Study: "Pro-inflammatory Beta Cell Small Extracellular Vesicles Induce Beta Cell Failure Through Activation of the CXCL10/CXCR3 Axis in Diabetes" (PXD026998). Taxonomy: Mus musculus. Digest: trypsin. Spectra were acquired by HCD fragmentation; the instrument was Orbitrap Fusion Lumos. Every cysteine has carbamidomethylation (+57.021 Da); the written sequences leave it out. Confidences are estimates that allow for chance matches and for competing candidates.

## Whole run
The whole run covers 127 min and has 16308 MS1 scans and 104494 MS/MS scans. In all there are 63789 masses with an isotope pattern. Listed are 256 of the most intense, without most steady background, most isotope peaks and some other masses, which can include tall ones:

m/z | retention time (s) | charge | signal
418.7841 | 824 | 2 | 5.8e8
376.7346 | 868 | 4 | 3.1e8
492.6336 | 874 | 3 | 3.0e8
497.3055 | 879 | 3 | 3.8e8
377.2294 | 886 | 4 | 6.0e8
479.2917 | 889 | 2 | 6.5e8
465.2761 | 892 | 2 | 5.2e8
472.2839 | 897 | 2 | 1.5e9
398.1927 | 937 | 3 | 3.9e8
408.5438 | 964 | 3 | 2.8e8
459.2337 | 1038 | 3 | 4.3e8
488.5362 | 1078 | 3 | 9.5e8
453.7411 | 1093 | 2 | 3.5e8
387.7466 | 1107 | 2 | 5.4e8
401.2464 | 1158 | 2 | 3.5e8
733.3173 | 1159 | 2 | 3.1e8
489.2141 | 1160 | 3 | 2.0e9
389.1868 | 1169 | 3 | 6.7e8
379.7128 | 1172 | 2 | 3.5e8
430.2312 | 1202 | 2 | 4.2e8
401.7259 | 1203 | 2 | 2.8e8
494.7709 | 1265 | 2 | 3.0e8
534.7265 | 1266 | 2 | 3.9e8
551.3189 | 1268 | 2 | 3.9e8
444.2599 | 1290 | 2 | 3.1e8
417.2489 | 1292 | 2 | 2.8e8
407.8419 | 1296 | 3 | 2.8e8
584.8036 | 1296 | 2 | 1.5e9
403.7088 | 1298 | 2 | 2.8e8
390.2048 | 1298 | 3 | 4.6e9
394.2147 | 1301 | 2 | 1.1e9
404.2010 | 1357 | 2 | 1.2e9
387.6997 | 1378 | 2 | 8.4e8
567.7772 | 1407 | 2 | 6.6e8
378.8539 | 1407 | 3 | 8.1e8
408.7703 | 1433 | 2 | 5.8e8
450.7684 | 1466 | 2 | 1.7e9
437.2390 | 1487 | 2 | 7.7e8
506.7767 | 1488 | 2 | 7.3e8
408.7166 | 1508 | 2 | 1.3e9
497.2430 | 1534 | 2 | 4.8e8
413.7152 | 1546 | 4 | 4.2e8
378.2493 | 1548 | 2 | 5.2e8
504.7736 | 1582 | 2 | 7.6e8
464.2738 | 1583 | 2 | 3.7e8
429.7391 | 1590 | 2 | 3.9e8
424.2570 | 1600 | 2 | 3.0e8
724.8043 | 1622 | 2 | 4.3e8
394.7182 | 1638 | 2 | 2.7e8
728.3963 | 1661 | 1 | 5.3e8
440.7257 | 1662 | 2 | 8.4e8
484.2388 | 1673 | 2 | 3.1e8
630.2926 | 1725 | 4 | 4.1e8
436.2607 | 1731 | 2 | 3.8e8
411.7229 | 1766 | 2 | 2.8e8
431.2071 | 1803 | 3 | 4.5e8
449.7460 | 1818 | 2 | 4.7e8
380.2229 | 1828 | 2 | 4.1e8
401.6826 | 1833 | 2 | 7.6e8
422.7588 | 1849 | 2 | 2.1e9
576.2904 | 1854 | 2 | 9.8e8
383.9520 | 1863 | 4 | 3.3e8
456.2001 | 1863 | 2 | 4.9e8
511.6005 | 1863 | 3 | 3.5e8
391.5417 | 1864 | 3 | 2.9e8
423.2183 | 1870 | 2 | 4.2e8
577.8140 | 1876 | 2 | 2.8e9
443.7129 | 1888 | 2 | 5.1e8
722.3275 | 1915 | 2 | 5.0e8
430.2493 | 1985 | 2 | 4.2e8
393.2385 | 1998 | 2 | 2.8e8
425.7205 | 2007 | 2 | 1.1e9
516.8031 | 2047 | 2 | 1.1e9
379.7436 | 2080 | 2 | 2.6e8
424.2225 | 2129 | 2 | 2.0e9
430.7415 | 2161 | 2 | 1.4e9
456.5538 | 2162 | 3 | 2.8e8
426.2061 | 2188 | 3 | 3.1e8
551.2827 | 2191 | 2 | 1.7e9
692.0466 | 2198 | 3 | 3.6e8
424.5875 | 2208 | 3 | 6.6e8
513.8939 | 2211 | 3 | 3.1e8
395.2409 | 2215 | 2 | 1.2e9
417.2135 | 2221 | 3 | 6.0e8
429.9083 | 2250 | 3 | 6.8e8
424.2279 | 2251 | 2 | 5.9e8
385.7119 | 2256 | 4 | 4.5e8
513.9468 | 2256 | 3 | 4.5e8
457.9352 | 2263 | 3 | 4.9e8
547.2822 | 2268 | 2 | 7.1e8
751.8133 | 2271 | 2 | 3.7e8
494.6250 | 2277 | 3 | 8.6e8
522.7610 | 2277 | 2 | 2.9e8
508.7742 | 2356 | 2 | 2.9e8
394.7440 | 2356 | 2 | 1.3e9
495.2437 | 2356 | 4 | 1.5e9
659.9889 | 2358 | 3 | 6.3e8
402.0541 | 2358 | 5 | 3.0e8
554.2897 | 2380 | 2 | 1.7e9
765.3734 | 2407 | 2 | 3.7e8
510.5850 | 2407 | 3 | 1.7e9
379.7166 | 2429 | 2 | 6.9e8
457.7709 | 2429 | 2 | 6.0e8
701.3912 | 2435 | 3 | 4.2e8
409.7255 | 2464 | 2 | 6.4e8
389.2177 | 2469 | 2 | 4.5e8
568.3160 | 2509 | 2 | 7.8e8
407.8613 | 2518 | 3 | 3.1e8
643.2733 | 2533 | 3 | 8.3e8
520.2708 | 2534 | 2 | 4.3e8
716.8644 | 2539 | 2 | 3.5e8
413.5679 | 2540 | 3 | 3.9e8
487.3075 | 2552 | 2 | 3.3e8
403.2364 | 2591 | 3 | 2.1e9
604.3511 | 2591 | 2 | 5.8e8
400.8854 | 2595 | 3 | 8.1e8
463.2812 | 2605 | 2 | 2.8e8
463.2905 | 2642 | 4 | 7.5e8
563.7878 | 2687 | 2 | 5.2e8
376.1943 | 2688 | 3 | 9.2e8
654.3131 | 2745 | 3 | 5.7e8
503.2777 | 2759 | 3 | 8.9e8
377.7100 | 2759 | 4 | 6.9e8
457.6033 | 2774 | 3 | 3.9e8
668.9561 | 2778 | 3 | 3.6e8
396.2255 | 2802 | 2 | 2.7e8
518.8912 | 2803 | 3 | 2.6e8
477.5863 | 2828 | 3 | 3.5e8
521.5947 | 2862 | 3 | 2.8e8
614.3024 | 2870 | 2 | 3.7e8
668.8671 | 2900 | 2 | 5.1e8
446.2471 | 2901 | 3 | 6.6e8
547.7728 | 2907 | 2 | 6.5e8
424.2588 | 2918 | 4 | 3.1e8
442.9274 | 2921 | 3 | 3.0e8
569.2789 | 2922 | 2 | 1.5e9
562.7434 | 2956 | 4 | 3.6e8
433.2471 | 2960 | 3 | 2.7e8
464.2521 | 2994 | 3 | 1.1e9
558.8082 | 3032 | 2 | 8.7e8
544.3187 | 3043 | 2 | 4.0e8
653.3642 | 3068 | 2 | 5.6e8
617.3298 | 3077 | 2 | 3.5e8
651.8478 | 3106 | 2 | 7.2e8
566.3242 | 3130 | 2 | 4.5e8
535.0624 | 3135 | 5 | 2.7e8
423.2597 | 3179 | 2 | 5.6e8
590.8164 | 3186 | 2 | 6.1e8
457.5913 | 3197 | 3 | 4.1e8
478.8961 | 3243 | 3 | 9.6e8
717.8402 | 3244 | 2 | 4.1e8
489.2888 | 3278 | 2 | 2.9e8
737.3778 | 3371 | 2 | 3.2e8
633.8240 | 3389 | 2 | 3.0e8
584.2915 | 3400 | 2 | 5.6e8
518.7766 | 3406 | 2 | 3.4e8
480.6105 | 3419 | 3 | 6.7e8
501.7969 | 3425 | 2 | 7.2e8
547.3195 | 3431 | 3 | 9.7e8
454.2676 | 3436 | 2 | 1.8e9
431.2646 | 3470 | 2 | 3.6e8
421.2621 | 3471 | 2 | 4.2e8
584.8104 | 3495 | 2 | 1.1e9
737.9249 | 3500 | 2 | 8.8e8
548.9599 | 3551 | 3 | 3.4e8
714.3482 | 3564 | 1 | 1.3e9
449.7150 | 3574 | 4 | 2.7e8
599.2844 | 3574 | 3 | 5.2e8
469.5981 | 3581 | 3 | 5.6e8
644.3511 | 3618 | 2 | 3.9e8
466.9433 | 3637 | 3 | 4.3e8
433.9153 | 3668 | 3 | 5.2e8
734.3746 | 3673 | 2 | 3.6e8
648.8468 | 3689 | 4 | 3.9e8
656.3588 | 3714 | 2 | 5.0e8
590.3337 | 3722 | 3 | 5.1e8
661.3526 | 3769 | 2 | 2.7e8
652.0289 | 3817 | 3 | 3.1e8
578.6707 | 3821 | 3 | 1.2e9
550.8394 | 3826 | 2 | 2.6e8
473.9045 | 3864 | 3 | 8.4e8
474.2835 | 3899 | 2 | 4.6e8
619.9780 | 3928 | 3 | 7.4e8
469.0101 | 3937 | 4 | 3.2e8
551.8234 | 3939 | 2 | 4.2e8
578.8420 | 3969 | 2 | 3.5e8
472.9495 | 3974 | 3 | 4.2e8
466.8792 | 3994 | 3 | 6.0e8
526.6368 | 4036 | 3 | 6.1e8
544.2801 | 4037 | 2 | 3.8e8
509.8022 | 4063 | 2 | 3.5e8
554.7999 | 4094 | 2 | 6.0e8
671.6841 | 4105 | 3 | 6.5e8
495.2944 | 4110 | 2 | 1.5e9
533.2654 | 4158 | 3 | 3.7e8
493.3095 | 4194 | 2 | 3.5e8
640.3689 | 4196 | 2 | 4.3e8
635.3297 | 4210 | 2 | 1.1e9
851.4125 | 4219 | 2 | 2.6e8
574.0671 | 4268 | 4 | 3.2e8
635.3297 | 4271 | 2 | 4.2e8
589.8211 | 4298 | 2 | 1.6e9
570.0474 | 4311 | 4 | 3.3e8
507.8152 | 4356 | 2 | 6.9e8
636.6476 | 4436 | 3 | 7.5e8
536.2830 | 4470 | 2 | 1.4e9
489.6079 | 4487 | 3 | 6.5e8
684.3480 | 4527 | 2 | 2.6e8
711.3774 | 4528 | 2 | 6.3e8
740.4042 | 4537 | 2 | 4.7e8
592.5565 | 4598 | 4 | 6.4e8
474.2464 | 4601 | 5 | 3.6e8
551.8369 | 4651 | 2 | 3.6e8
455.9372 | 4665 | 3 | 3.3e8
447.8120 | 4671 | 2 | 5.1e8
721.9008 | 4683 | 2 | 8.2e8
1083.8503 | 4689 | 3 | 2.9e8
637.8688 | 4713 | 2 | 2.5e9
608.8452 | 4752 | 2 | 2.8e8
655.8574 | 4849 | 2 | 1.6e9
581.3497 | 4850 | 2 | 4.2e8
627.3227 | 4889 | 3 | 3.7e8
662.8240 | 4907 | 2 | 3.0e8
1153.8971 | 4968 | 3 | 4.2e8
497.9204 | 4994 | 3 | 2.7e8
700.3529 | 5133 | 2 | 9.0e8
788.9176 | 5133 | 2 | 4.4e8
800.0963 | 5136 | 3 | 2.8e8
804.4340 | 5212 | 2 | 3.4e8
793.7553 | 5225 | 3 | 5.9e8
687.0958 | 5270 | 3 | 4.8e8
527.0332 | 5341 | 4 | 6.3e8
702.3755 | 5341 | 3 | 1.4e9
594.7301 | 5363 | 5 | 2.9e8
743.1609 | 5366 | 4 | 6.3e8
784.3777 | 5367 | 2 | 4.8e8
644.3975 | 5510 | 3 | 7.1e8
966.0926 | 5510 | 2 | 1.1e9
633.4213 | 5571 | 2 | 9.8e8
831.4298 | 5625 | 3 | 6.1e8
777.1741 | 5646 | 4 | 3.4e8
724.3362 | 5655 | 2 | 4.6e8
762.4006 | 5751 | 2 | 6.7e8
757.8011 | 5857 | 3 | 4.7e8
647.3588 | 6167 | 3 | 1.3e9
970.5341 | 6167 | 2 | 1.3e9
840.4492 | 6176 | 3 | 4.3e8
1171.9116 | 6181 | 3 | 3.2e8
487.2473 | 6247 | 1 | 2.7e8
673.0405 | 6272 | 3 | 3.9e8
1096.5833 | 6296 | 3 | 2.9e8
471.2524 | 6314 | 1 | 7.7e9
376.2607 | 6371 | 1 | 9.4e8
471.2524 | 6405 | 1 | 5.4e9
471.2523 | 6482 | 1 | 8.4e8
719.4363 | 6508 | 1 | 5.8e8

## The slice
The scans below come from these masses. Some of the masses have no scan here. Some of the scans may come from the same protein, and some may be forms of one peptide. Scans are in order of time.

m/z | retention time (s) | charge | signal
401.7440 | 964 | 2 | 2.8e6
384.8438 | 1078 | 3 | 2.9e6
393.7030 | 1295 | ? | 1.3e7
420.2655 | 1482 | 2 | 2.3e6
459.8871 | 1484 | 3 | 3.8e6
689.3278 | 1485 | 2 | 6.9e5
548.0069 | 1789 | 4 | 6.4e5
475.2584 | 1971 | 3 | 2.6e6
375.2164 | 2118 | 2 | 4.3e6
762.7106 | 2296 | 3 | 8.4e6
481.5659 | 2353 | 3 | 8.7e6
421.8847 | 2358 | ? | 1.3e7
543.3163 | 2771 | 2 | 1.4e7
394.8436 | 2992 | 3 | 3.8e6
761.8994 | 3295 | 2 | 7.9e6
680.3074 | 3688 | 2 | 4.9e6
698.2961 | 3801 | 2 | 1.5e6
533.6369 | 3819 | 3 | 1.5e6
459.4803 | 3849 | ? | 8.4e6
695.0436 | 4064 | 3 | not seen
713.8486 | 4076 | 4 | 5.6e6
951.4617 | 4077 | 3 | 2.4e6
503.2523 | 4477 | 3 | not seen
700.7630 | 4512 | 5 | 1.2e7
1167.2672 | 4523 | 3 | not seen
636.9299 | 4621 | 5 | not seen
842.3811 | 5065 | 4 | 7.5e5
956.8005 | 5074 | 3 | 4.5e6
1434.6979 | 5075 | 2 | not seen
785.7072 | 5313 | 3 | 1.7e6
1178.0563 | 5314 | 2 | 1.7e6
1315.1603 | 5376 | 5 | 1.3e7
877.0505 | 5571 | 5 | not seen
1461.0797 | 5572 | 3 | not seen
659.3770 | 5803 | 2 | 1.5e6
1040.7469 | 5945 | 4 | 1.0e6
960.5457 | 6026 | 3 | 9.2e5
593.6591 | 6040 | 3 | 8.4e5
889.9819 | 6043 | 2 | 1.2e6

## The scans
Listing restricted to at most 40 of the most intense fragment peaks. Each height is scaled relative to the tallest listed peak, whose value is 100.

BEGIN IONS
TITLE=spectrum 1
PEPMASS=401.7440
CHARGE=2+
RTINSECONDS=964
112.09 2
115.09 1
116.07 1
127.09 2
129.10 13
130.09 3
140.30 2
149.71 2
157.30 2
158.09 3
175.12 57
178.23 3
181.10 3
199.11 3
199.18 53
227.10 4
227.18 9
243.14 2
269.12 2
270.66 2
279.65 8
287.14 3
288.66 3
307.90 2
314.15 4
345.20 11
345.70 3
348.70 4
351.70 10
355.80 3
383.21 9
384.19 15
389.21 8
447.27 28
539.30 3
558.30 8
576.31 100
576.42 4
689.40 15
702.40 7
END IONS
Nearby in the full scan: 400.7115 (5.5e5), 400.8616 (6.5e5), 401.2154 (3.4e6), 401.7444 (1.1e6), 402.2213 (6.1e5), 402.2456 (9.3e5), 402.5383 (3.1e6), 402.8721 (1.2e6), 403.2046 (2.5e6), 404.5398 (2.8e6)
Peaks accounted for:
175.12 y_1
447.27 y_4
576.31 y_5
288.66 y_5^2
689.40 y_6
345.20 y_6^2
227.18 b_2
158.09 y_1-17
558.30 y_5-18
279.65 y_5-18^2
199.18 a_2
243.14 internal-IE
112.09 R-17 immonium
Call: LIEGSKR
How sure: about even, 60%
Alternatives: n/a
Source protein: Serine/arginine-rich splicing factor 5 (Srsf5, O35326), if the peptide is right

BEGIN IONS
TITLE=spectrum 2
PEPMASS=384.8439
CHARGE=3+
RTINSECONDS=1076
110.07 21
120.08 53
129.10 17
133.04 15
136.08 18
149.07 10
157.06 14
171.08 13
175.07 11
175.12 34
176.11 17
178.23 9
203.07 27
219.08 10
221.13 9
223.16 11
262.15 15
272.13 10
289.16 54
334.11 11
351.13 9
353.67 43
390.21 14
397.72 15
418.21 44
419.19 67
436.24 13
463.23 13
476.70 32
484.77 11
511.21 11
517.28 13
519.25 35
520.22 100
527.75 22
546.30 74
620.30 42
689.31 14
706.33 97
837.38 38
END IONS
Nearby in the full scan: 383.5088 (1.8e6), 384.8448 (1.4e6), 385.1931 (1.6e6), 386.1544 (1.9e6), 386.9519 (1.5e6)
Peaks accounted for:
175.12 y_1
289.16 y_2
418.21 y_3
546.30 y_4
706.33 y_5
353.67 y_5^2
837.38 y_6
419.19 y_6^2
476.70 y_7^2
520.22 y_8^2
272.13 y_2-17
689.31 y_5-17
511.21 y_8-18^2
175.07 internal-SD-28
203.07 internal-SD
334.11 internal-SDM
133.04 C(cam) immonium
Call: ISDMCKENR
How sure: almost certain, 99%
Alternatives: n/a
Source protein: DNA replication licensing factor MCM2 (Mcm2, P97310)

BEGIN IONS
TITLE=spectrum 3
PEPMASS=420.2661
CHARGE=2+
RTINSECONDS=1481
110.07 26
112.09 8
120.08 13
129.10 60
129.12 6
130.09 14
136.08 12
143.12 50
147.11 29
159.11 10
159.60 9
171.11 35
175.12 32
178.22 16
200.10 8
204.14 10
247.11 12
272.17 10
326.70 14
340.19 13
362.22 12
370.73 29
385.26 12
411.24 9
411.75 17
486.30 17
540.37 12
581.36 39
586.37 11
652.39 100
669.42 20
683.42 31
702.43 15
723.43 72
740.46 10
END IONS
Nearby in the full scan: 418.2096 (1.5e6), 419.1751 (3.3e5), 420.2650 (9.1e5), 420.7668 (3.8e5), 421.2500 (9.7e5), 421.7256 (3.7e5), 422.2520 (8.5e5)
Peaks accounted for:
175.12 y_1
272.17 y_2
385.26 y_3
669.42 y_6
740.46 y_7
370.73 y_7^2
171.11 b_2
581.36 y_5-17
652.39 y_6-17
326.70 y_6-17^2
723.43 y_7-17
362.22 y_7-17^2
143.12 a_2
411.75 prec-17^2
200.10 internal-AAG
112.09 R-17 immonium
Call: VAAGRLPR
How sure: almost certain, 98%
Alternatives: n/a
Source protein: DNA replication licensing factor MCM2 (Mcm2, P97310)

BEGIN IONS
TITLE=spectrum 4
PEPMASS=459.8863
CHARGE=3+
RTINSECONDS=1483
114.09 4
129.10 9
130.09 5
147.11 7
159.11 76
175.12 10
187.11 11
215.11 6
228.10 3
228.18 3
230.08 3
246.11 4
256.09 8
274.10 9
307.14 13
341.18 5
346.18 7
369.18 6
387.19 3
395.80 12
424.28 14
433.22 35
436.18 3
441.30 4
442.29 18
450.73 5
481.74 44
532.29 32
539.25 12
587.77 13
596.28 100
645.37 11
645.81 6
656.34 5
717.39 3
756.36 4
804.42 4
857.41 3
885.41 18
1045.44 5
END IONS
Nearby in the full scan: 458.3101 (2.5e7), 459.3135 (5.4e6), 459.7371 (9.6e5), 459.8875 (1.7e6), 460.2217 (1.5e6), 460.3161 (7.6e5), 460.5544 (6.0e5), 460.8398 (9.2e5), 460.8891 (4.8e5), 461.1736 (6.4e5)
Peaks accounted for:
147.11 y_1
307.14 y_2
436.18 y_3
481.74 y_7^2
539.25 y_8^2
596.28 y_9^2
645.81 y_10^2
187.11 b_2
129.10 y_1-18
130.09 y_1-17
587.77 y_9-17^2
159.11 a_2
230.08 internal-ND
Call: SVNDLRQEECK
How sure: almost certain, 99%
Alternatives: n/a
Source protein: N-acetylgalactosaminyltransferase 7 (Galnt7, Q80VA0)

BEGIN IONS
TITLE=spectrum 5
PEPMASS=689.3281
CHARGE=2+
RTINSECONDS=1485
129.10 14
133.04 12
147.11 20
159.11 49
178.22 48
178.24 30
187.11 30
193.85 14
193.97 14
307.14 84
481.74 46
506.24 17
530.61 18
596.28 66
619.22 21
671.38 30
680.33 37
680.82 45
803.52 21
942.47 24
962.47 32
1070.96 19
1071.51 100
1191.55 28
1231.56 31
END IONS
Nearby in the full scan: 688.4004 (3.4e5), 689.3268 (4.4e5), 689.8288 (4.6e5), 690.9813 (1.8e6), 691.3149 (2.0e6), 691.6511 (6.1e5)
The same neutral mass as scan 4, in a different charge state and at about the same time. The peaks in common include that scan's b_2, y_1, y_2, y_7^2 and y_9^2.
Peaks accounted for:
147.11 y_1
307.14 y_2
962.47 y_7
481.74 y_7^2
1191.55 y_9
596.28 y_9^2
187.11 b_2
942.47 b_8
1071.51 b_9
1231.56 b_10
129.10 y_1-18
159.11 a_2
680.33 prec-18^2
680.82 prec-17^2
133.04 C(cam) immonium
Call: SVNDLRQEECK
How sure: almost certain, 99%
Alternatives: n/a
Source protein: N-acetylgalactosaminyltransferase 7 (Galnt7, Q80VA0)

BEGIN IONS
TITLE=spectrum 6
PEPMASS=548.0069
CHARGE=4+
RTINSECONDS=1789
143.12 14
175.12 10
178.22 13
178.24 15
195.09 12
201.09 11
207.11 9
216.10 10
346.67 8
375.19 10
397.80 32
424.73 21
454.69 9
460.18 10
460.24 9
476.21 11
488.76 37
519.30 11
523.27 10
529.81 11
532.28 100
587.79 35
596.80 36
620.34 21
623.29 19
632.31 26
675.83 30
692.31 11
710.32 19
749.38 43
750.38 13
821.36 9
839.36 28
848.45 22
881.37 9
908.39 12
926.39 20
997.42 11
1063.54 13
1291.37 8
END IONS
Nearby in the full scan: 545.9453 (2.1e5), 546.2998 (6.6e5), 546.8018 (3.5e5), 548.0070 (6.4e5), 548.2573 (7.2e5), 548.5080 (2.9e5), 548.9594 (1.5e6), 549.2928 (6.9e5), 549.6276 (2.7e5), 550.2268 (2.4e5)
Peaks accounted for:
175.12 y_1
519.30 y_4
620.34 y_5
749.38 y_6
375.19 y_6^2
848.45 y_7
424.73 y_7^2
460.24 y_8^2
488.76 y_9^2
1063.54 y_10
532.28 y_10^2
596.80 y_11^2
632.31 y_12^2
675.83 y_13^2
623.29 b_6
710.32 b_7
839.36 b_8
926.39 b_9
997.42 b_10
523.27 y_10-18^2
587.79 y_11-18^2
692.31 b_7-18
821.36 b_8-18
908.39 b_9-18
454.69 b_9-18^2
143.12 a_2
195.09 internal-GH
201.09 internal-AE
216.10 internal-SGA
Call: GIGHEESESAESGAVETTKDR
How sure: almost certain, 99%
Alternatives: n/a
Source protein: Interferon-gamma-inducible GTPase 10 (Gm12250, Q0GUM3)

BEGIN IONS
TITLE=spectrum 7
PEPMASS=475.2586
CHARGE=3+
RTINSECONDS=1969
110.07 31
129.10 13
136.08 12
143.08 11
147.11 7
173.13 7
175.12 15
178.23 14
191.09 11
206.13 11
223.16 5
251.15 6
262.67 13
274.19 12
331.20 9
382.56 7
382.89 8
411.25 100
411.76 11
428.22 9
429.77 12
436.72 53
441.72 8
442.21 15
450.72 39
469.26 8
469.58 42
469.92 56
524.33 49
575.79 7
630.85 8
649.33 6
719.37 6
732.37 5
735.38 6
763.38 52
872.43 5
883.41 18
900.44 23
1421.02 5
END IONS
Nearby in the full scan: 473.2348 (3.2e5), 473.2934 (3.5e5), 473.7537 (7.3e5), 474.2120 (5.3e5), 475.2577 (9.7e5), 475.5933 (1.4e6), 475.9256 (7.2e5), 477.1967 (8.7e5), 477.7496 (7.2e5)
Peaks accounted for:
175.12 y_1
274.19 y_2
411.25 y_3
206.13 y_3^2
524.33 y_4
262.67 y_4^2
331.20 y_5^2
382.56 y_9^3
630.85 y_10^2
649.33 b_5
763.38 b_6
900.44 b_7
450.72 b_7^2
575.79 b_9^2
883.41 b_7-17
441.72 b_7-18^2
442.21 b_7-17^2
735.38 a_6
469.26 prec-18^3
469.58 prec-17^3
223.16 internal-HI-28
251.15 internal-HI
110.07 H immonium
136.08 Y immonium
382.89 y_9^3 13C
469.92 prec-17^3 13C
Call: YDRITNHIHVR
How sure: almost certain, 99%
Alternatives: n/a
Source protein: DNA replication licensing factor MCM2 (Mcm2, P97310)

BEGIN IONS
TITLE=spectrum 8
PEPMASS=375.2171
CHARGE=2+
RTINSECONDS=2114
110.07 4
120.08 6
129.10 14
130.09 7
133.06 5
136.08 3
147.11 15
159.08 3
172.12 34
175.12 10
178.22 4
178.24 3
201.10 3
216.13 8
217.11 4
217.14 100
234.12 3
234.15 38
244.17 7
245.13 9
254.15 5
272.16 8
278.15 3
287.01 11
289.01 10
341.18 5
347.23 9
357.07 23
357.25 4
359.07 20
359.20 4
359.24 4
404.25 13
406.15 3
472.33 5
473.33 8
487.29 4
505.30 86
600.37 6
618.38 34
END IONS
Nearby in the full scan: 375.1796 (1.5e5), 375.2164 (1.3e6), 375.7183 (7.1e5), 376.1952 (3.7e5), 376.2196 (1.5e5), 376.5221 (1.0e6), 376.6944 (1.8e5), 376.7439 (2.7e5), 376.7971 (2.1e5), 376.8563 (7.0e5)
Peaks accounted for:
147.11 y_1
234.15 y_2
347.23 y_3
404.25 y_4
505.30 y_5
618.38 y_6
245.13 b_2
129.10 y_1-18
130.09 y_1-17
216.13 y_2-18
487.29 y_5-18
600.37 y_6-18
217.14 a_2
159.08 internal-TG
254.15 internal-ITG-18
272.16 internal-ITG
359.20 internal-TGLS
Call: MITGLSK
How sure: almost certain, 99%
Alternatives: n/a
Source protein: DNA replication licensing factor MCM2 (Mcm2, P97310)

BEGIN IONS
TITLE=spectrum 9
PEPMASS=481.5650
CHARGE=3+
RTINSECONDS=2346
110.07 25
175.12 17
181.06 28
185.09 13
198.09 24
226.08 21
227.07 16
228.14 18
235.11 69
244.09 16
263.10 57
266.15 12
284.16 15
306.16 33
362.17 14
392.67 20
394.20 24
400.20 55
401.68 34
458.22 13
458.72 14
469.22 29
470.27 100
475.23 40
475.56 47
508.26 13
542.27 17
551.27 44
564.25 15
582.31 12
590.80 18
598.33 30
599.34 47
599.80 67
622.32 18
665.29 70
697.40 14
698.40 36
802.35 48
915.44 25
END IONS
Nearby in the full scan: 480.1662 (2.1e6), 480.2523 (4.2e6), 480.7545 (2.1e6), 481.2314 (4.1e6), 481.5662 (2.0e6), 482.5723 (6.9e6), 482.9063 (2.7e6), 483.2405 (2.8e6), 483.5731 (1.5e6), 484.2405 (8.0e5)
Peaks accounted for: -
Call: unassigned

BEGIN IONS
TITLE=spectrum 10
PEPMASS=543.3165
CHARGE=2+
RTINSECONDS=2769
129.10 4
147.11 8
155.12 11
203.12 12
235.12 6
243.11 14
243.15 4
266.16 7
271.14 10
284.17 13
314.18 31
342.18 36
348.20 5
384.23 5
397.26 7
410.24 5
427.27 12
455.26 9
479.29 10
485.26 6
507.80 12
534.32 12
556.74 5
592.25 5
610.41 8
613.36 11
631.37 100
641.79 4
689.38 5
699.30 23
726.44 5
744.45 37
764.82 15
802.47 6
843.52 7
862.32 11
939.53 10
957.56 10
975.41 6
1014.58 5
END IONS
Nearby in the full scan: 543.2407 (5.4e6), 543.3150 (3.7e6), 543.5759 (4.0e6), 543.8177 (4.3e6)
Peaks accounted for:
147.11 y_1
284.17 y_2
534.32 y_4
744.45 y_6
843.52 y_7
243.11 b_3
342.18 b_4
802.47 b_8
939.53 b_9
129.10 y_1-18
266.16 y_2-18
314.18 a_4
Call: NAGVPLIHHK
How sure: about even, 40%
Alternatives: NAGPVLIHHK (less likely, 35%)

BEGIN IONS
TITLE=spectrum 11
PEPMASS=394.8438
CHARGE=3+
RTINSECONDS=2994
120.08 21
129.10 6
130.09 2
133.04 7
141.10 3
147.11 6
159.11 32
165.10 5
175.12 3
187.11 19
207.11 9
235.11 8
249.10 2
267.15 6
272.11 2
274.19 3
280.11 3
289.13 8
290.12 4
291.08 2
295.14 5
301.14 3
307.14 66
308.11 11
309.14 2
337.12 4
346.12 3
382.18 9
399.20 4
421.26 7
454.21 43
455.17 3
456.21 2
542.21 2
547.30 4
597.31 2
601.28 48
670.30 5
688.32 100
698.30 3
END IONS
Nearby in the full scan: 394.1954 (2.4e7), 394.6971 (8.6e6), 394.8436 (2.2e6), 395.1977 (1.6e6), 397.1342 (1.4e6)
Peaks accounted for: -
Call: unassigned

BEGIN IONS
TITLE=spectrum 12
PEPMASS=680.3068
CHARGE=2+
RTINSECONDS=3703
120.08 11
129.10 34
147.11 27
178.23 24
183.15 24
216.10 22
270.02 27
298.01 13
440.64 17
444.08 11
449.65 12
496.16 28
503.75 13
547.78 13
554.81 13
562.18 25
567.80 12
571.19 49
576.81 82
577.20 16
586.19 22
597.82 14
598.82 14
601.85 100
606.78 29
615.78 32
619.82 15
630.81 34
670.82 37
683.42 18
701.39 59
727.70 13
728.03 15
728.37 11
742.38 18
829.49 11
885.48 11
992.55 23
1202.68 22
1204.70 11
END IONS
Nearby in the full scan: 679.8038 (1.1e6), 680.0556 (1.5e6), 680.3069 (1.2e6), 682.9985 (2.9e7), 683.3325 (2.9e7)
Peaks accounted for: -
Call: none found

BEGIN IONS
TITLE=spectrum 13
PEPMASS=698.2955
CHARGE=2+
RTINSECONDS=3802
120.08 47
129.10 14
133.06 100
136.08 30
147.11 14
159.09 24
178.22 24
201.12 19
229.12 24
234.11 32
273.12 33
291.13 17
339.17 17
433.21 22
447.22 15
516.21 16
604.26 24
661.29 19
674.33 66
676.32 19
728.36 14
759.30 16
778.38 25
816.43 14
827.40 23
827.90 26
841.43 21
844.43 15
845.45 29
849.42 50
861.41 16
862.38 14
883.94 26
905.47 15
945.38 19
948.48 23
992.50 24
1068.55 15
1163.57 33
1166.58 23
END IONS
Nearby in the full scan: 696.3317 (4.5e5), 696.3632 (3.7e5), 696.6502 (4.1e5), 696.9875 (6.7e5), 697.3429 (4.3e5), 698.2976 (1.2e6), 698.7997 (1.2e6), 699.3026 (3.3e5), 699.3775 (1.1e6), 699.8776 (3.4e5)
Peaks accounted for:
133.06 y_1
234.11 y_2
291.13 y_3
433.21 b_4
862.38 b_7
273.12 y_3-18
516.21 y_6-18
759.30 y_8-18
945.38 y_9-18
129.10 a_2
120.08 F immonium
159.09 W immonium
Call: VGFEWNEDGAGTN
How sure: highly likely, 85%
Alternatives: n/a

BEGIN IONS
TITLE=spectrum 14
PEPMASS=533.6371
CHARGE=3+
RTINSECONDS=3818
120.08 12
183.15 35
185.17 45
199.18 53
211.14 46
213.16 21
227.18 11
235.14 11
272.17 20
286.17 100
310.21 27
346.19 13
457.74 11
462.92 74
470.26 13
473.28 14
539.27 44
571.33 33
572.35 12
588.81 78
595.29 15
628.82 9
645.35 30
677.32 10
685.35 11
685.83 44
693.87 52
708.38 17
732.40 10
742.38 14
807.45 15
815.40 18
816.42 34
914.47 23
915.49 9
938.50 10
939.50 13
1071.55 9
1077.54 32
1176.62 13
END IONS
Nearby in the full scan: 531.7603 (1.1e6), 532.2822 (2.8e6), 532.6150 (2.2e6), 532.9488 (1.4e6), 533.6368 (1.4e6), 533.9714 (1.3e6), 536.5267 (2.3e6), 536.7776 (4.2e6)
Peaks accounted for:
346.19 y_3
571.33 y_5
286.17 y_5^2
815.40 y_7
914.47 y_8
457.74 y_8^2
1077.54 y_9
539.27 y_9^2
588.81 y_10^2
645.35 y_11^2
693.87 y_12^2
462.92 y_12^3
213.16 b_2
310.21 b_3
185.17 a_2
183.15 internal-PL-28
211.14 internal-PL
473.28 internal-PLVY
572.35 internal-PLVYV
Call: LVPLVYVEDPKGNR
How sure: almost certain, 99%
Alternatives: n/a

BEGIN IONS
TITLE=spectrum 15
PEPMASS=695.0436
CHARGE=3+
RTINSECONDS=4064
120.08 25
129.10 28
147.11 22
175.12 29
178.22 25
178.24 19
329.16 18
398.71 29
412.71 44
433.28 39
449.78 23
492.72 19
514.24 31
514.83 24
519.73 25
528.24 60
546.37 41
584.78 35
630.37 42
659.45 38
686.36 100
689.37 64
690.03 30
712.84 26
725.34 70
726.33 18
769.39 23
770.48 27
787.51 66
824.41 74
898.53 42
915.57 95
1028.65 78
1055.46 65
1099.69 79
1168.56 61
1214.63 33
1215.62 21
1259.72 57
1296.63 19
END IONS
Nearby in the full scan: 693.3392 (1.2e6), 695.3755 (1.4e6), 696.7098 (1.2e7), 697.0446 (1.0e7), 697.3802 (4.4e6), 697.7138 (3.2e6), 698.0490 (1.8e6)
Peaks accounted for:
147.11 y_1
433.28 y_4
546.37 y_5
659.45 y_6
787.51 y_7
915.57 y_8
1028.65 y_9
514.83 y_9^2
1099.69 y_10
1259.72 y_11
630.37 y_11^2
329.16 b_3
514.24 b_5
725.34 b_7
824.41 b_8
412.71 b_8^2
492.72 b_9^2
1055.46 b_10
528.24 b_10^2
1168.56 b_11
584.78 b_11^2
1296.63 b_12
712.84 b_13^2
769.39 b_14^2
129.10 y_1-18
770.48 y_7-17
898.53 y_8-17
449.78 y_8-17^2
519.73 b_10-17^2
689.37 prec-17^3
Call: GRDQGPNVCALQQILGTKK
How sure: almost certain, 99%
Alternatives: n/a

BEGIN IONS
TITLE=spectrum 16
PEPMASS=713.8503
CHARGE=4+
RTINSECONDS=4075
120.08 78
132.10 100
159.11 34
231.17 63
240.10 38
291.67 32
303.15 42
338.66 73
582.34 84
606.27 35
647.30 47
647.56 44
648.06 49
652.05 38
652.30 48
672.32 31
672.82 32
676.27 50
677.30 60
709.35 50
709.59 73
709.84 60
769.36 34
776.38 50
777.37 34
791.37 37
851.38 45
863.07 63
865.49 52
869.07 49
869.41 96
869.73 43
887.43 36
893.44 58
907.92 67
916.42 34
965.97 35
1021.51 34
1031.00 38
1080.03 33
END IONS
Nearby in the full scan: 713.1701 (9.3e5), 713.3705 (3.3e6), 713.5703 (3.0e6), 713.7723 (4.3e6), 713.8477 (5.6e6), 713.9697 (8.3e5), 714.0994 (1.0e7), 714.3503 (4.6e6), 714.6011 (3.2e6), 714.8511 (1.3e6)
Peaks accounted for:
132.10 y_1
231.17 y_2
893.44 y_8
965.97 y_17^2
1080.03 y_19^2
916.42 b_16^2
240.10 b_2-17
606.27 b_5-17
303.15 b_5-18^2
677.30 b_6-17
338.66 b_6-18^2
676.27 b_12-18^2
851.38 b_15-17^2
907.92 b_16-17^2
709.35 prec-18^4
709.59 prec-17^4
120.08 F immonium
709.84 prec-17^4 13C
Call: QQTQHAVEGDCDIHVLKQDGQFSVL
How sure: highly likely, 90%
Alternatives: n/a

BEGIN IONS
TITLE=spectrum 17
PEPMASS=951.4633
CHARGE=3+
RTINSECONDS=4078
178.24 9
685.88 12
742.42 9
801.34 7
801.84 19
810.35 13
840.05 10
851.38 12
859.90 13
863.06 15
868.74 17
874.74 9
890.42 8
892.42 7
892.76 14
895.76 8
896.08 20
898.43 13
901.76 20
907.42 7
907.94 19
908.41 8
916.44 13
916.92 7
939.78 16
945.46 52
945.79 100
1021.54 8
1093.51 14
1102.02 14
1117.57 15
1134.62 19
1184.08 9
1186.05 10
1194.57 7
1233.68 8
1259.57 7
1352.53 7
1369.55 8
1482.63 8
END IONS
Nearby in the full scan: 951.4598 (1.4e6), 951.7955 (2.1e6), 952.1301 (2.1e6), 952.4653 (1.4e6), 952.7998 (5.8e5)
Peaks accounted for:
1021.54 y_9
1134.62 y_10
1233.68 y_11
685.88 y_12^2
742.42 y_13^2
1184.08 y_21^2
1369.55 b_12
1482.63 b_13
810.35 b_14^2
859.90 b_15^2
916.44 b_16^2
1102.02 b_19^2
1194.57 b_21^2
1352.53 b_12-17
801.34 b_14-18^2
801.84 b_14-17^2
851.38 b_15-17^2
907.42 b_16-18^2
1093.51 b_19-17^2
1186.05 b_21-17^2
1259.57 b_22-17^2
945.46 prec-18^3
945.79 prec-17^3
Call: QQTQHAVEGDCDIHVLKQDGQFSVL
How sure: highly likely, 90%
Alternatives: n/a

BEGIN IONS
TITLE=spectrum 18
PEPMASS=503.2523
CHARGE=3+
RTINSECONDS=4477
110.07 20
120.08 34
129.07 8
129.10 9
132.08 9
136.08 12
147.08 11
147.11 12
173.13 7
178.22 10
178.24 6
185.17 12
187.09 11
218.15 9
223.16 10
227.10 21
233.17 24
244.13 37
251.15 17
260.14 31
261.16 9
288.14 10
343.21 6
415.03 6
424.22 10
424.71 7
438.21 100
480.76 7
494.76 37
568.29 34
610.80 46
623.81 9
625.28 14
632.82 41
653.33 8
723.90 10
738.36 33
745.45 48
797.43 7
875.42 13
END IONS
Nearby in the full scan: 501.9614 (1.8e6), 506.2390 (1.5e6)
Peaks accounted for:
147.08 y_1
244.13 y_2
251.15 b_2
625.28 b_5
738.36 b_6
875.42 b_7
438.21 b_7^2
494.76 b_8^2
568.29 b_9^2
632.82 b_10^2
129.07 y_1-18
227.10 y_2-17
623.81 b_10-18^2
223.16 a_2
233.17 internal-IF-28
261.16 internal-IF
110.07 H immonium
120.08 F immonium
Call: HLQMDIHIFEPQ
How sure: almost certain, 99%
Alternatives: n/a

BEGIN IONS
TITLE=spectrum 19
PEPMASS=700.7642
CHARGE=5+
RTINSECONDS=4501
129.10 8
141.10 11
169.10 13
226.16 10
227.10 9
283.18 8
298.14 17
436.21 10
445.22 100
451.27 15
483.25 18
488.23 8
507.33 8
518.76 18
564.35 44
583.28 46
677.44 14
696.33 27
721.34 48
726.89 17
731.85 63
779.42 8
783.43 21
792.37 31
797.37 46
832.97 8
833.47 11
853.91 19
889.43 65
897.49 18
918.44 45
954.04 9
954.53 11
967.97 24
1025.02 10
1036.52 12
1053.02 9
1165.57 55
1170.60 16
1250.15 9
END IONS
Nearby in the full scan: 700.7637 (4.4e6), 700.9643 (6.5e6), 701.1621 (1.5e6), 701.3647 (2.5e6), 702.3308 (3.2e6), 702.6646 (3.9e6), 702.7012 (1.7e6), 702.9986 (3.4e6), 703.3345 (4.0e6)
Peaks accounted for:
721.34 y_7
792.37 y_8
889.43 y_9
445.22 y_9^2
1170.60 y_12
726.89 y_15^2
783.43 y_16^2
832.97 y_17^2
897.49 y_18^2
954.04 y_19^2
779.42 b_7
483.25 b_9^2
1036.52 b_10
518.76 b_10^2
1165.57 b_11
583.28 b_11^2
696.33 b_13^2
731.85 b_14^2
488.23 b_14^3
797.37 b_15^2
853.91 b_16^2
918.44 b_17^2
967.97 b_18^2
1053.02 b_20^2
129.10 y_1-18
436.21 y_9-18^2
141.10 internal-PA-28
169.10 internal-PA
226.16 internal-PK
227.10 internal-EP
283.18 internal-GPK
298.14 internal-AEP
507.33 internal-PKPAL
833.47 y_17^2 13C
Call: ARVHVSEEGAEPEAMLEVLGPKPALPAGTEDTAK
How sure: highly likely, 90%
Alternatives: n/a

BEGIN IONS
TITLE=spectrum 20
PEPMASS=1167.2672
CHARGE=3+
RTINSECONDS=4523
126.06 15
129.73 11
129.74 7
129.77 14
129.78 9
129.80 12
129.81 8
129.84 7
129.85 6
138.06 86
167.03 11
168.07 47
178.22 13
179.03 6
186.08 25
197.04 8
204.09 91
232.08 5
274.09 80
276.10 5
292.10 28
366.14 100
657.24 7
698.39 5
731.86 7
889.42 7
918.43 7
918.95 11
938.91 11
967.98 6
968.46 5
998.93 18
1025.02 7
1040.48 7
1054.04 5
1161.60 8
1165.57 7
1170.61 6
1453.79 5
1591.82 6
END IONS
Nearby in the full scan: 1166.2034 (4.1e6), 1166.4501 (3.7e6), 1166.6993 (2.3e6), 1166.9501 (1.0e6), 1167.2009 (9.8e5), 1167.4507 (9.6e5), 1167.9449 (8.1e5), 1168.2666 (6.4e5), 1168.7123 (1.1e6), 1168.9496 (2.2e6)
The same neutral mass as scan 19, at another charge and at about the same time. Recurring here: that scan's b_11, b_14^2, b_17^2, b_18^2, y_9 and y_12.
Peaks accounted for:
889.42 y_9
1170.61 y_12
698.39 y_14^2
1165.57 b_11
731.86 b_14^2
918.43 b_17^2
967.98 b_18^2
1161.60 prec-17^3
Call: ARVHVSEEGAEPEAMLEVLGPKPALPAGTEDTAK
How sure: about even, 60%
Alternatives: n/a

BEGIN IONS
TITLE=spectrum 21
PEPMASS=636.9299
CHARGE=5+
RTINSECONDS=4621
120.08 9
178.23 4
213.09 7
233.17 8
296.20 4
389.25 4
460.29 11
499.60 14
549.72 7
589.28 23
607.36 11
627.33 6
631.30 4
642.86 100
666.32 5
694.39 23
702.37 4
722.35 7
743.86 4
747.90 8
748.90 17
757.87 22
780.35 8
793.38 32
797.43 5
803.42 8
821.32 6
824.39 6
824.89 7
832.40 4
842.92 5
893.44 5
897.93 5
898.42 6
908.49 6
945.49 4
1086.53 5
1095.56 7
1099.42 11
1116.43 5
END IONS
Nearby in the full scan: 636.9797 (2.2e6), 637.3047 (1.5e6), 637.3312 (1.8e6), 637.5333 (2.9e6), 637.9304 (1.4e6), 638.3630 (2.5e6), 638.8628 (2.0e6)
Peaks accounted for:
642.86 y_11^2
748.90 y_13^2
499.60 y_13^3
722.35 b_12^2
757.87 b_13^2
793.38 b_14^2
842.92 b_15^2
213.09 internal-PD
666.32 internal-PREPGE
120.08 F immonium
Call: VAMHLVCPSRYEAAVPDPREPGEFALLR
How sure: about even, 60%
Alternatives: n/a
Probable second peptide in the scan: LFTFHADICTLPDTEK, charge 3, m/z 636.65; its peaks: y_5 589.28, y_6 702.37, y_7 803.42, b_7 832.40, b_8 945.49

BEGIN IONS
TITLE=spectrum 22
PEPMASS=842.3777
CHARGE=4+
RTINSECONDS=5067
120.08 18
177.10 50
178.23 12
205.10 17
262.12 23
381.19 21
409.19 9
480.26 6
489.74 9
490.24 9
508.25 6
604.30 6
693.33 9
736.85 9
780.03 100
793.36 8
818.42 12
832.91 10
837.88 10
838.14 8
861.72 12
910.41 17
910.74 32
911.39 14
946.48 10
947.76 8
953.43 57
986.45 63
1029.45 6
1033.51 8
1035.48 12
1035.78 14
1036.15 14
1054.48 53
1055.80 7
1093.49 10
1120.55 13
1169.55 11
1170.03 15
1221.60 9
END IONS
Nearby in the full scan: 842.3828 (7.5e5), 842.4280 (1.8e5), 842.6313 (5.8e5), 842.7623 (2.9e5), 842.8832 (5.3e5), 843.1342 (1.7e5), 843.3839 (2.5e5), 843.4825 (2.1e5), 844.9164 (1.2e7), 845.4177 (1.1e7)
Peaks accounted for:
793.36 y_6
489.74 y_8^2
1093.49 y_9
1170.03 y_20^2
861.72 y_22^3
910.74 y_23^3
1035.78 y_26^3
205.10 b_2
262.12 b_3
409.19 b_4
508.25 b_5
490.24 b_5-18
177.10 a_2
381.19 a_4
480.26 a_5
837.88 prec-18^4
120.08 F immonium
Call: GFGFVEFEDPR[Deamidated]DADDAVYELDGKELCSER
How sure: less likely, 15%
Alternatives: GFGFVEFEDPRDADDAVYELDGKELCSER at M+1 (less likely, 10%)
Source protein: Serine/arginine-rich splicing factor 5 (Srsf5, O35326), if the peptide is right

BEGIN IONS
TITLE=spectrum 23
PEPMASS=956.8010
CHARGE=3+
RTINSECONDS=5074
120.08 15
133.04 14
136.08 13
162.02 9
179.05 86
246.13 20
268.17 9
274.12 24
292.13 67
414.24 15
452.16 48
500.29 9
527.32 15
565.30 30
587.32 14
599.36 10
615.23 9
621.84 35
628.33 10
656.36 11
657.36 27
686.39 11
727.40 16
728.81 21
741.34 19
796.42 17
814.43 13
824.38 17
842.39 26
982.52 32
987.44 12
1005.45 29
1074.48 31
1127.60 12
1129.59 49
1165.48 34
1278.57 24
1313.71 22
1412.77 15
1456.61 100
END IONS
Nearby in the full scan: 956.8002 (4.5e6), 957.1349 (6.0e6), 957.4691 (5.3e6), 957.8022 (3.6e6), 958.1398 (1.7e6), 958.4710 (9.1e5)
Peaks accounted for:
179.05 y_1
292.13 y_2
452.16 y_3
615.23 y_4
1456.61 y_11
728.81 y_11^2
414.24 b_4
527.32 b_5
656.36 b_6
727.40 b_7
814.43 b_8
982.52 b_10
1129.59 b_11
1313.71 b_13
1412.77 b_14
274.12 y_2-18
268.17 b_3-18
796.42 b_8-18
500.29 internal-PAFLA
599.36 internal-PAFLAV
741.34 internal-PEKEQE
120.08 F immonium
133.04 C(cam) immonium
136.08 Y immonium
Call: VSVQLEASPAFLAVPEKEQETYCIC
How sure: almost certain, 99%
Alternatives: n/a

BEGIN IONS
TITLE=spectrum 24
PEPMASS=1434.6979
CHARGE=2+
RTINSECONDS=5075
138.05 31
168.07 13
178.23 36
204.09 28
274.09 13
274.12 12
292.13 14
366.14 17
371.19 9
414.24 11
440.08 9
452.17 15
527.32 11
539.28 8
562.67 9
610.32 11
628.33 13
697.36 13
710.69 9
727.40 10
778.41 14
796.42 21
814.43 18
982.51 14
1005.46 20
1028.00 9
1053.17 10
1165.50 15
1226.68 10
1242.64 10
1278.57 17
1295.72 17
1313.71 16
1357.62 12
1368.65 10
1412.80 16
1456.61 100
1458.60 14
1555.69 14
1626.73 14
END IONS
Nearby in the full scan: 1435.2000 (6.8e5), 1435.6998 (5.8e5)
The same neutral mass as scan 23, at another charge and at about the same time. Recurring here: that scan's b_7, b_8, b_10, b_13, b_14, y_2, y_3 and y_11.
Peaks accounted for:
292.13 y_2
452.17 y_3
1456.61 y_11
1555.69 y_12
1626.73 y_13
414.24 b_4
527.32 b_5
727.40 b_7
814.43 b_8
982.51 b_10
1313.71 b_13
1412.80 b_14
274.12 y_2-18
796.42 b_8-18
1295.72 b_13-18
371.19 internal-QLE
Call: VSVQLEASPAFLAVPEKEQETYCIC
How sure: highly likely, 90%
Alternatives: n/a

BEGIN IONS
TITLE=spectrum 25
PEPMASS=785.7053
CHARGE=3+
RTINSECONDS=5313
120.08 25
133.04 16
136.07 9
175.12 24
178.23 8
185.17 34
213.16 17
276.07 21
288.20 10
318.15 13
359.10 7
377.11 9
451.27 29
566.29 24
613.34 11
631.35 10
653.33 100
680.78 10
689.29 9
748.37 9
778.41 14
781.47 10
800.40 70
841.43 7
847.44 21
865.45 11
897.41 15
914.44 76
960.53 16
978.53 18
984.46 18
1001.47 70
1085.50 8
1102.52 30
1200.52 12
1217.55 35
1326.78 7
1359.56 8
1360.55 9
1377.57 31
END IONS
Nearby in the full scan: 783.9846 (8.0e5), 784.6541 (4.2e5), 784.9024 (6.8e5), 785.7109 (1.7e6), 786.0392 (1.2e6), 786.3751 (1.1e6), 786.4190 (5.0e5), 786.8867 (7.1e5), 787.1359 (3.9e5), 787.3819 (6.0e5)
Peaks accounted for:
175.12 y_1
288.20 y_2
451.27 y_3
566.29 y_4
653.33 y_5
800.40 y_6
914.44 y_7
1001.47 y_8
1102.52 y_9
1217.55 y_10
1377.57 y_11
689.29 y_11^2
213.16 b_2
631.35 b_6
778.41 b_7
865.45 b_8
978.53 b_9
897.41 y_7-17
1085.50 y_9-17
1200.52 y_10-17
1359.56 y_11-18
1360.55 y_11-17
680.78 y_11-17^2
613.34 b_6-18
847.44 b_8-18
960.53 b_9-18
185.17 a_2
276.07 internal-CD
318.15 internal-GPY
359.10 internal-CDT-18
377.11 internal-CDT
120.08 F immonium
133.04 C(cam) immonium
136.07 Y immonium
Call: VLGPYTFSICDTSNFSDYIR
How sure: almost certain, 99%
Alternatives: n/a
Source protein: Ubiquitin-like modifier-activating enzyme 1 (Uba1, Q02053)

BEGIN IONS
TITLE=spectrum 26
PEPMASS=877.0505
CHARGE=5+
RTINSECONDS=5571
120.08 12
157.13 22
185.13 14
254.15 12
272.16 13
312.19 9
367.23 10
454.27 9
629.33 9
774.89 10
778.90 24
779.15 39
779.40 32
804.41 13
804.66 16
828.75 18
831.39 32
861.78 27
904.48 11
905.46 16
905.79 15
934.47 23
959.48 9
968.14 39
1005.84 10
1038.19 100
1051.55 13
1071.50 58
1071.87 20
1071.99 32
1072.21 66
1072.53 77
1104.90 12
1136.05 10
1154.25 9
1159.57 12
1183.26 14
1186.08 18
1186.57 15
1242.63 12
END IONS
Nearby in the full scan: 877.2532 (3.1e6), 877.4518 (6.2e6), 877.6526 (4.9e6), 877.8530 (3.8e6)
Peaks accounted for:
831.39 y_7
959.48 y_8
1159.57 y_10
1071.50 y_19^2
1186.08 y_21^2
1242.63 y_22^2
828.75 y_22^3
861.78 y_23^3
905.46 y_24^3
934.47 y_25^3
968.14 y_26^3
1005.84 y_27^3
1038.19 y_28^3
1071.87 y_29^3
1104.90 y_30^3
185.13 b_2
272.16 b_3
254.15 b_3-18
367.23 b_4-18
454.27 b_5-18
904.48 b_9-18
1051.55 b_10-18
157.13 a_2
312.19 internal-TPL
629.33 internal-PLTSMV
120.08 F immonium
1072.21 y_29^3 13C
Call: ALSLSLSYSFVTPLTSMVITKPEGQEQSQVAEKPVEDESR
How sure: highly likely, 90%
Alternatives: n/a

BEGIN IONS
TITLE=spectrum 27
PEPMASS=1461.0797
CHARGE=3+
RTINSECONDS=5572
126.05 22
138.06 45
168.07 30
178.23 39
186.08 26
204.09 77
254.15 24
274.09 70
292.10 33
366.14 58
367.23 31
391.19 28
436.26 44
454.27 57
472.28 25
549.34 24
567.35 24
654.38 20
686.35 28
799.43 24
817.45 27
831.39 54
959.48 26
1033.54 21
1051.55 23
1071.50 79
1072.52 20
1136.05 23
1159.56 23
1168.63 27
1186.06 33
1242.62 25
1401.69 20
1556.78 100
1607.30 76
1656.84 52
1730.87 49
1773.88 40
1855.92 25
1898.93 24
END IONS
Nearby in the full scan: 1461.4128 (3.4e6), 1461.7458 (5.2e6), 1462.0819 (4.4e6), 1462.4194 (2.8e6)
The same neutral mass as scan 26, in a different charge state and at about the same time. Recurring here: scan 26's y_7, y_8, y_10, y_19^2, y_21^2 and y_22^2.
Peaks accounted for:
391.19 y_3
831.39 y_7
959.48 y_8
1159.56 y_10
1071.50 y_19^2
1186.06 y_21^2
1242.62 y_22^2
1556.78 y_28^2
1607.30 y_29^2
1656.84 y_30^2
1773.88 y_32^2
1898.93 y_34^2
472.28 b_5
1168.63 b_11
254.15 b_3-18
367.23 b_4-18
454.27 b_5-18
567.35 b_6-18
654.38 b_7-18
817.45 b_8-18
1051.55 b_10-18
Call: ALSLSLSYSFVTPLTSMVITKPEGQEQSQVAEKPVEDESR
How sure: highly likely, 90%
Alternatives: n/a

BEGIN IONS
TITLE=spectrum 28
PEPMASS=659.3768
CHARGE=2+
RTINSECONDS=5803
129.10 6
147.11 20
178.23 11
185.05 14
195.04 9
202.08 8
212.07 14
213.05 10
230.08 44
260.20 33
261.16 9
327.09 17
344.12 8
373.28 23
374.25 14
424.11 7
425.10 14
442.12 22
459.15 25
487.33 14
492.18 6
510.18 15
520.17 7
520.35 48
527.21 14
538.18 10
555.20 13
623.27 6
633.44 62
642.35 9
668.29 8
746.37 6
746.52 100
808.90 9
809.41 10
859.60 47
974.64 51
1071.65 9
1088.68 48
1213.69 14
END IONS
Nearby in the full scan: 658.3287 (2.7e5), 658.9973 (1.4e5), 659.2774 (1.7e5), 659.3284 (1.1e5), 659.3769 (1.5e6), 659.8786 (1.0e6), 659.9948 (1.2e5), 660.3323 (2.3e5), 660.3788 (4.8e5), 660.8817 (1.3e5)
Peaks accounted for:
147.11 y_1
260.20 y_2
373.28 y_3
520.35 y_4
633.44 y_5
746.52 y_6
859.60 y_7
974.64 y_8
1088.68 y_9
230.08 b_2
344.12 b_3
459.15 b_4
129.10 y_1-18
1071.65 y_9-17
212.07 b_2-18
213.05 b_2-17
327.09 b_3-17
442.12 b_4-17
555.20 b_5-17
668.29 b_6-17
202.08 a_2
261.16 internal-LF
374.25 internal-LLF
487.33 internal-LLLF
Call: DNNDLLLFILK
How sure: almost certain, 99%
Alternatives: n/a
Source protein: DNA replication licensing factor MCM2 (Mcm2, P97310)

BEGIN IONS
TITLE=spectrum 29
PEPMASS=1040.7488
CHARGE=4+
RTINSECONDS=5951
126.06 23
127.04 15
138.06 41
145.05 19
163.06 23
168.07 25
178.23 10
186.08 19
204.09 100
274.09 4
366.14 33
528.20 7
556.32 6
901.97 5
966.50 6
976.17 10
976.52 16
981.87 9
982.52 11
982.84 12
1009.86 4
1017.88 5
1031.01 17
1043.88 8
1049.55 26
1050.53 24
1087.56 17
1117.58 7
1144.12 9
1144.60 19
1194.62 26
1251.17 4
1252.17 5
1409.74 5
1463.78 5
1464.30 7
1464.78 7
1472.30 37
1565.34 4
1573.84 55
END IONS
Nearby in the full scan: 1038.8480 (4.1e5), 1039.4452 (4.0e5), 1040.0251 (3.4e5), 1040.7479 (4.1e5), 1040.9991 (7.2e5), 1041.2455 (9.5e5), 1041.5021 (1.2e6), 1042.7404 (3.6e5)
Peaks accounted for:
901.97 y_15^2
966.50 y_16^2
1031.01 y_17^2
1087.56 y_18^2
1144.12 y_19^2
1194.62 y_20^2
1251.17 y_21^2
556.32 b_5
138.06 ox HexNAc fragment
168.07 ox HexNAc-2H2O
186.08 ox HexNAc-H2O
204.09 ox HexNAc
366.14 ox HexHexNAc
528.20 ox Hex2HexNAc
981.87 Y0^3
1049.55 Y1^3
1573.84 Y1^2
Call: VTQN[Glycan:HexNAc2Hex5]LTLIEESLTSEFIHDIDRELK
How sure: highly likely, 90%
Alternatives: n/a

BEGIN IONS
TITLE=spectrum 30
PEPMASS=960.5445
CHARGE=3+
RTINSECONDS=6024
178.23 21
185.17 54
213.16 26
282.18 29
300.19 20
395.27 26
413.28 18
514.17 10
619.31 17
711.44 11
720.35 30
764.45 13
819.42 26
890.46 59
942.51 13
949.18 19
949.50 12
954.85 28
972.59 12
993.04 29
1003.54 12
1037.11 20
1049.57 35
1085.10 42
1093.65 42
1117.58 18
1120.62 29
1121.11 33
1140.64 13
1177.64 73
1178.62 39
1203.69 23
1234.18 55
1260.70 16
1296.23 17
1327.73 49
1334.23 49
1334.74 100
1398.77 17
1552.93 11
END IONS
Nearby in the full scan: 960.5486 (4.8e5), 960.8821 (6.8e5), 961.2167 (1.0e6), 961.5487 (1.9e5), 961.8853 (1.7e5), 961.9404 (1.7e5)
Peaks accounted for:
619.31 y_7
720.35 y_8
819.42 y_9
890.46 y_10
1003.54 y_11
1117.58 y_12
1327.73 y_14
1398.77 y_15
942.51 y_19^2
993.04 y_20^2
1049.57 y_21^2
1085.10 y_22^2
1120.62 y_23^2
1177.64 y_24^2
1234.18 y_25^2
1334.23 y_27^2
213.16 b_2
300.19 b_3
413.28 b_4
711.44 b_7
282.18 b_3-18
395.27 b_4-18
1093.65 b_11-18
185.17 a_2
1334.74 y_27^2 13C
Call: VISIINAALTDIEKAPLNIAVTGETGAGK
How sure: almost certain, 99%
Alternatives: n/a
Source protein: Interferon-gamma-inducible GTPase 10 (Gm12250, Q0GUM3)

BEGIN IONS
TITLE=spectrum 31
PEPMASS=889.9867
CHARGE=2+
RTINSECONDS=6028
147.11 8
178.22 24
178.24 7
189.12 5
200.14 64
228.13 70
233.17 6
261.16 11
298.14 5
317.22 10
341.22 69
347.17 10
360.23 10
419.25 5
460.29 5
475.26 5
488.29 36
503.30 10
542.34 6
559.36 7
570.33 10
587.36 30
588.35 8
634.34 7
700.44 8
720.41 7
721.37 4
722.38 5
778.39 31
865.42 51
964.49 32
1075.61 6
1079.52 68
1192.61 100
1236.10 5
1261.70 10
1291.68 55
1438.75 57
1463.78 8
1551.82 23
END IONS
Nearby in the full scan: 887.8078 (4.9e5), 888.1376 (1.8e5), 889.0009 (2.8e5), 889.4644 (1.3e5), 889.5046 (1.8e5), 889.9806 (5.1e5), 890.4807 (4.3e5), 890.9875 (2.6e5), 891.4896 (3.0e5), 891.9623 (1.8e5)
Peaks accounted for:
147.11 y_1
317.22 y_3
503.30 y_4
634.34 y_5
721.37 y_6
778.39 y_7
865.42 y_8
964.49 y_9
1079.52 y_10
1192.61 y_11
1291.68 y_12
1438.75 y_13
1551.82 y_14
228.13 b_2
341.22 b_3
488.29 b_4
587.36 b_5
700.44 b_6
570.33 b_5-17
200.14 a_2
460.29 a_4
559.36 a_5
233.17 internal-LF-28
261.16 internal-LF
360.23 internal-LFV
475.26 internal-FVID
Call: NILFVIDVSGSMWGIK
How sure: almost certain, 99%
Alternatives: n/a

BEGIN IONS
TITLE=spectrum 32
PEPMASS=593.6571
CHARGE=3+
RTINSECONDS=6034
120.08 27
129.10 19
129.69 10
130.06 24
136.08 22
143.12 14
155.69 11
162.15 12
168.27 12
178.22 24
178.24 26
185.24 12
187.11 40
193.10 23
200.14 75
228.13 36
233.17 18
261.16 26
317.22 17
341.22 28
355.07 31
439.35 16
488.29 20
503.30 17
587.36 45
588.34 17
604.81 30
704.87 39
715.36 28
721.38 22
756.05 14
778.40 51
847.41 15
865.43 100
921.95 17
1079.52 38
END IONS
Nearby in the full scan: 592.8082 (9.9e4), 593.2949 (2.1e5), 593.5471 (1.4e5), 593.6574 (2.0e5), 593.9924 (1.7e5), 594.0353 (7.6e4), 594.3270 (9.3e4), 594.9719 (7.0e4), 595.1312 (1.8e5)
The same neutral mass as scan 31, in a different charge state and at about the same time. Recurring here: that scan's b_4, b_5, y_3, y_4, y_6, y_7, y_8 and y_10.
Peaks accounted for:
317.22 y_3
503.30 y_4
721.38 y_6
778.40 y_7
865.43 y_8
1079.52 y_10
228.13 b_2
341.22 b_3
488.29 b_4
587.36 b_5
129.10 y_1-18
847.41 y_8-18
200.14 a_2
187.11 internal-VS
233.17 internal-LF-28
261.16 internal-LF
120.08 F immonium
Call: NILFVIDVSGSMWGIK
How sure: almost certain, 99%
Alternatives: n/a

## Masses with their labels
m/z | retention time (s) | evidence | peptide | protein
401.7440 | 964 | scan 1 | LIEGSKR (uncertain) | Srsf5, if the peptide is right
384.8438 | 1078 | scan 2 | ISDMCKENR | Mcm2
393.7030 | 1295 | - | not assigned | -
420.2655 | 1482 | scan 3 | VAAGRLPR | Mcm2
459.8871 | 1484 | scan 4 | SVNDLRQEECK | Galnt7
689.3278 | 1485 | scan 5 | SVNDLRQEECK | Galnt7
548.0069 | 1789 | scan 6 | GIGHEESESAESGAVETTKDR | Gm12250
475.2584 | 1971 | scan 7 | YDRITNHIHVR | Mcm2
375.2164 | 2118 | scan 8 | MITGLSK | Mcm2
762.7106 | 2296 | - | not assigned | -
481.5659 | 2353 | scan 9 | not assigned | -
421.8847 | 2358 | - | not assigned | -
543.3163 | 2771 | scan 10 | NAGVPLIHHK (only a guess) | -
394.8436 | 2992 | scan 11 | not assigned | -
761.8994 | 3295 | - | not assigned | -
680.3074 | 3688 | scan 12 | not assigned | -
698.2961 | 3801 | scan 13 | VGFEWNEDGAGTN | -
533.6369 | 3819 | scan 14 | LVPLVYVEDPKGNR | -
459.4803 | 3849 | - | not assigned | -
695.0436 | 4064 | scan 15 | GRDQGPNVCALQQILGTKK | -
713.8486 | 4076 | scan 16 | QQTQHAVEGDCDIHVLKQDGQFSVL | -
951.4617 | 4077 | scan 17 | QQTQHAVEGDCDIHVLKQDGQFSVL | -
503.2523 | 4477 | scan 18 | HLQMDIHIFEPQ | -
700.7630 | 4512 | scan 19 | ARVHVSEEGAEPEAMLEVLGPKPALPAGTEDTAK | -
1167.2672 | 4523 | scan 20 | ARVHVSEEGAEPEAMLEVLGPKPALPAGTEDTAK (uncertain) | -
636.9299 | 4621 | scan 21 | VAMHLVCPSRYEAAVPDPREPGEFALLR (uncertain) | -
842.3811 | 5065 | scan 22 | GFGFVEFEDPR[Deamidated]DADDAVYELDGKELCSER (only a guess) | Srsf5, if the peptide is right
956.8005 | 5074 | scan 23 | VSVQLEASPAFLAVPEKEQETYCIC | -
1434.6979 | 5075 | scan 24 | VSVQLEASPAFLAVPEKEQETYCIC | -
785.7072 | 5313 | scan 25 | VLGPYTFSICDTSNFSDYIR | Uba1
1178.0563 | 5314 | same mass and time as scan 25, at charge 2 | VLGPYTFSICDTSNFSDYIR | Uba1
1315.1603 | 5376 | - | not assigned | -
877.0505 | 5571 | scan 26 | ALSLSLSYSFVTPLTSMVITKPEGQEQSQVAEKPVEDESR | -
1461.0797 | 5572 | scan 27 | ALSLSLSYSFVTPLTSMVITKPEGQEQSQVAEKPVEDESR | -
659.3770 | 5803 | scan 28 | DNNDLLLFILK | Mcm2
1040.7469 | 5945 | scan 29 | VTQN[Glycan:HexNAc2Hex5]LTLIEESLTSEFIHDIDRELK | -
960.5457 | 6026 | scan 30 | VISIINAALTDIEKAPLNIAVTGETGAGK | Gm12250
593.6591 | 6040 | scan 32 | NILFVIDVSGSMWGIK | -
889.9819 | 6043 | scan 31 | NILFVIDVSGSMWGIK | -

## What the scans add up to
- Scans 2, 3, 7, 8 and 28: 5 peptides of DNA replication licensing factor MCM2 (Mcm2, P97310). These scans cover residues 219-227, 274-284, 385-392, 463-469 and 827-837 of its 904 residues.
- Scans 6 and 30: 2 peptides of Interferon-gamma-inducible GTPase 10 (Gm12250, Q0GUM3). These scans cover residues 53-81 and 90-110 of its 417 residues.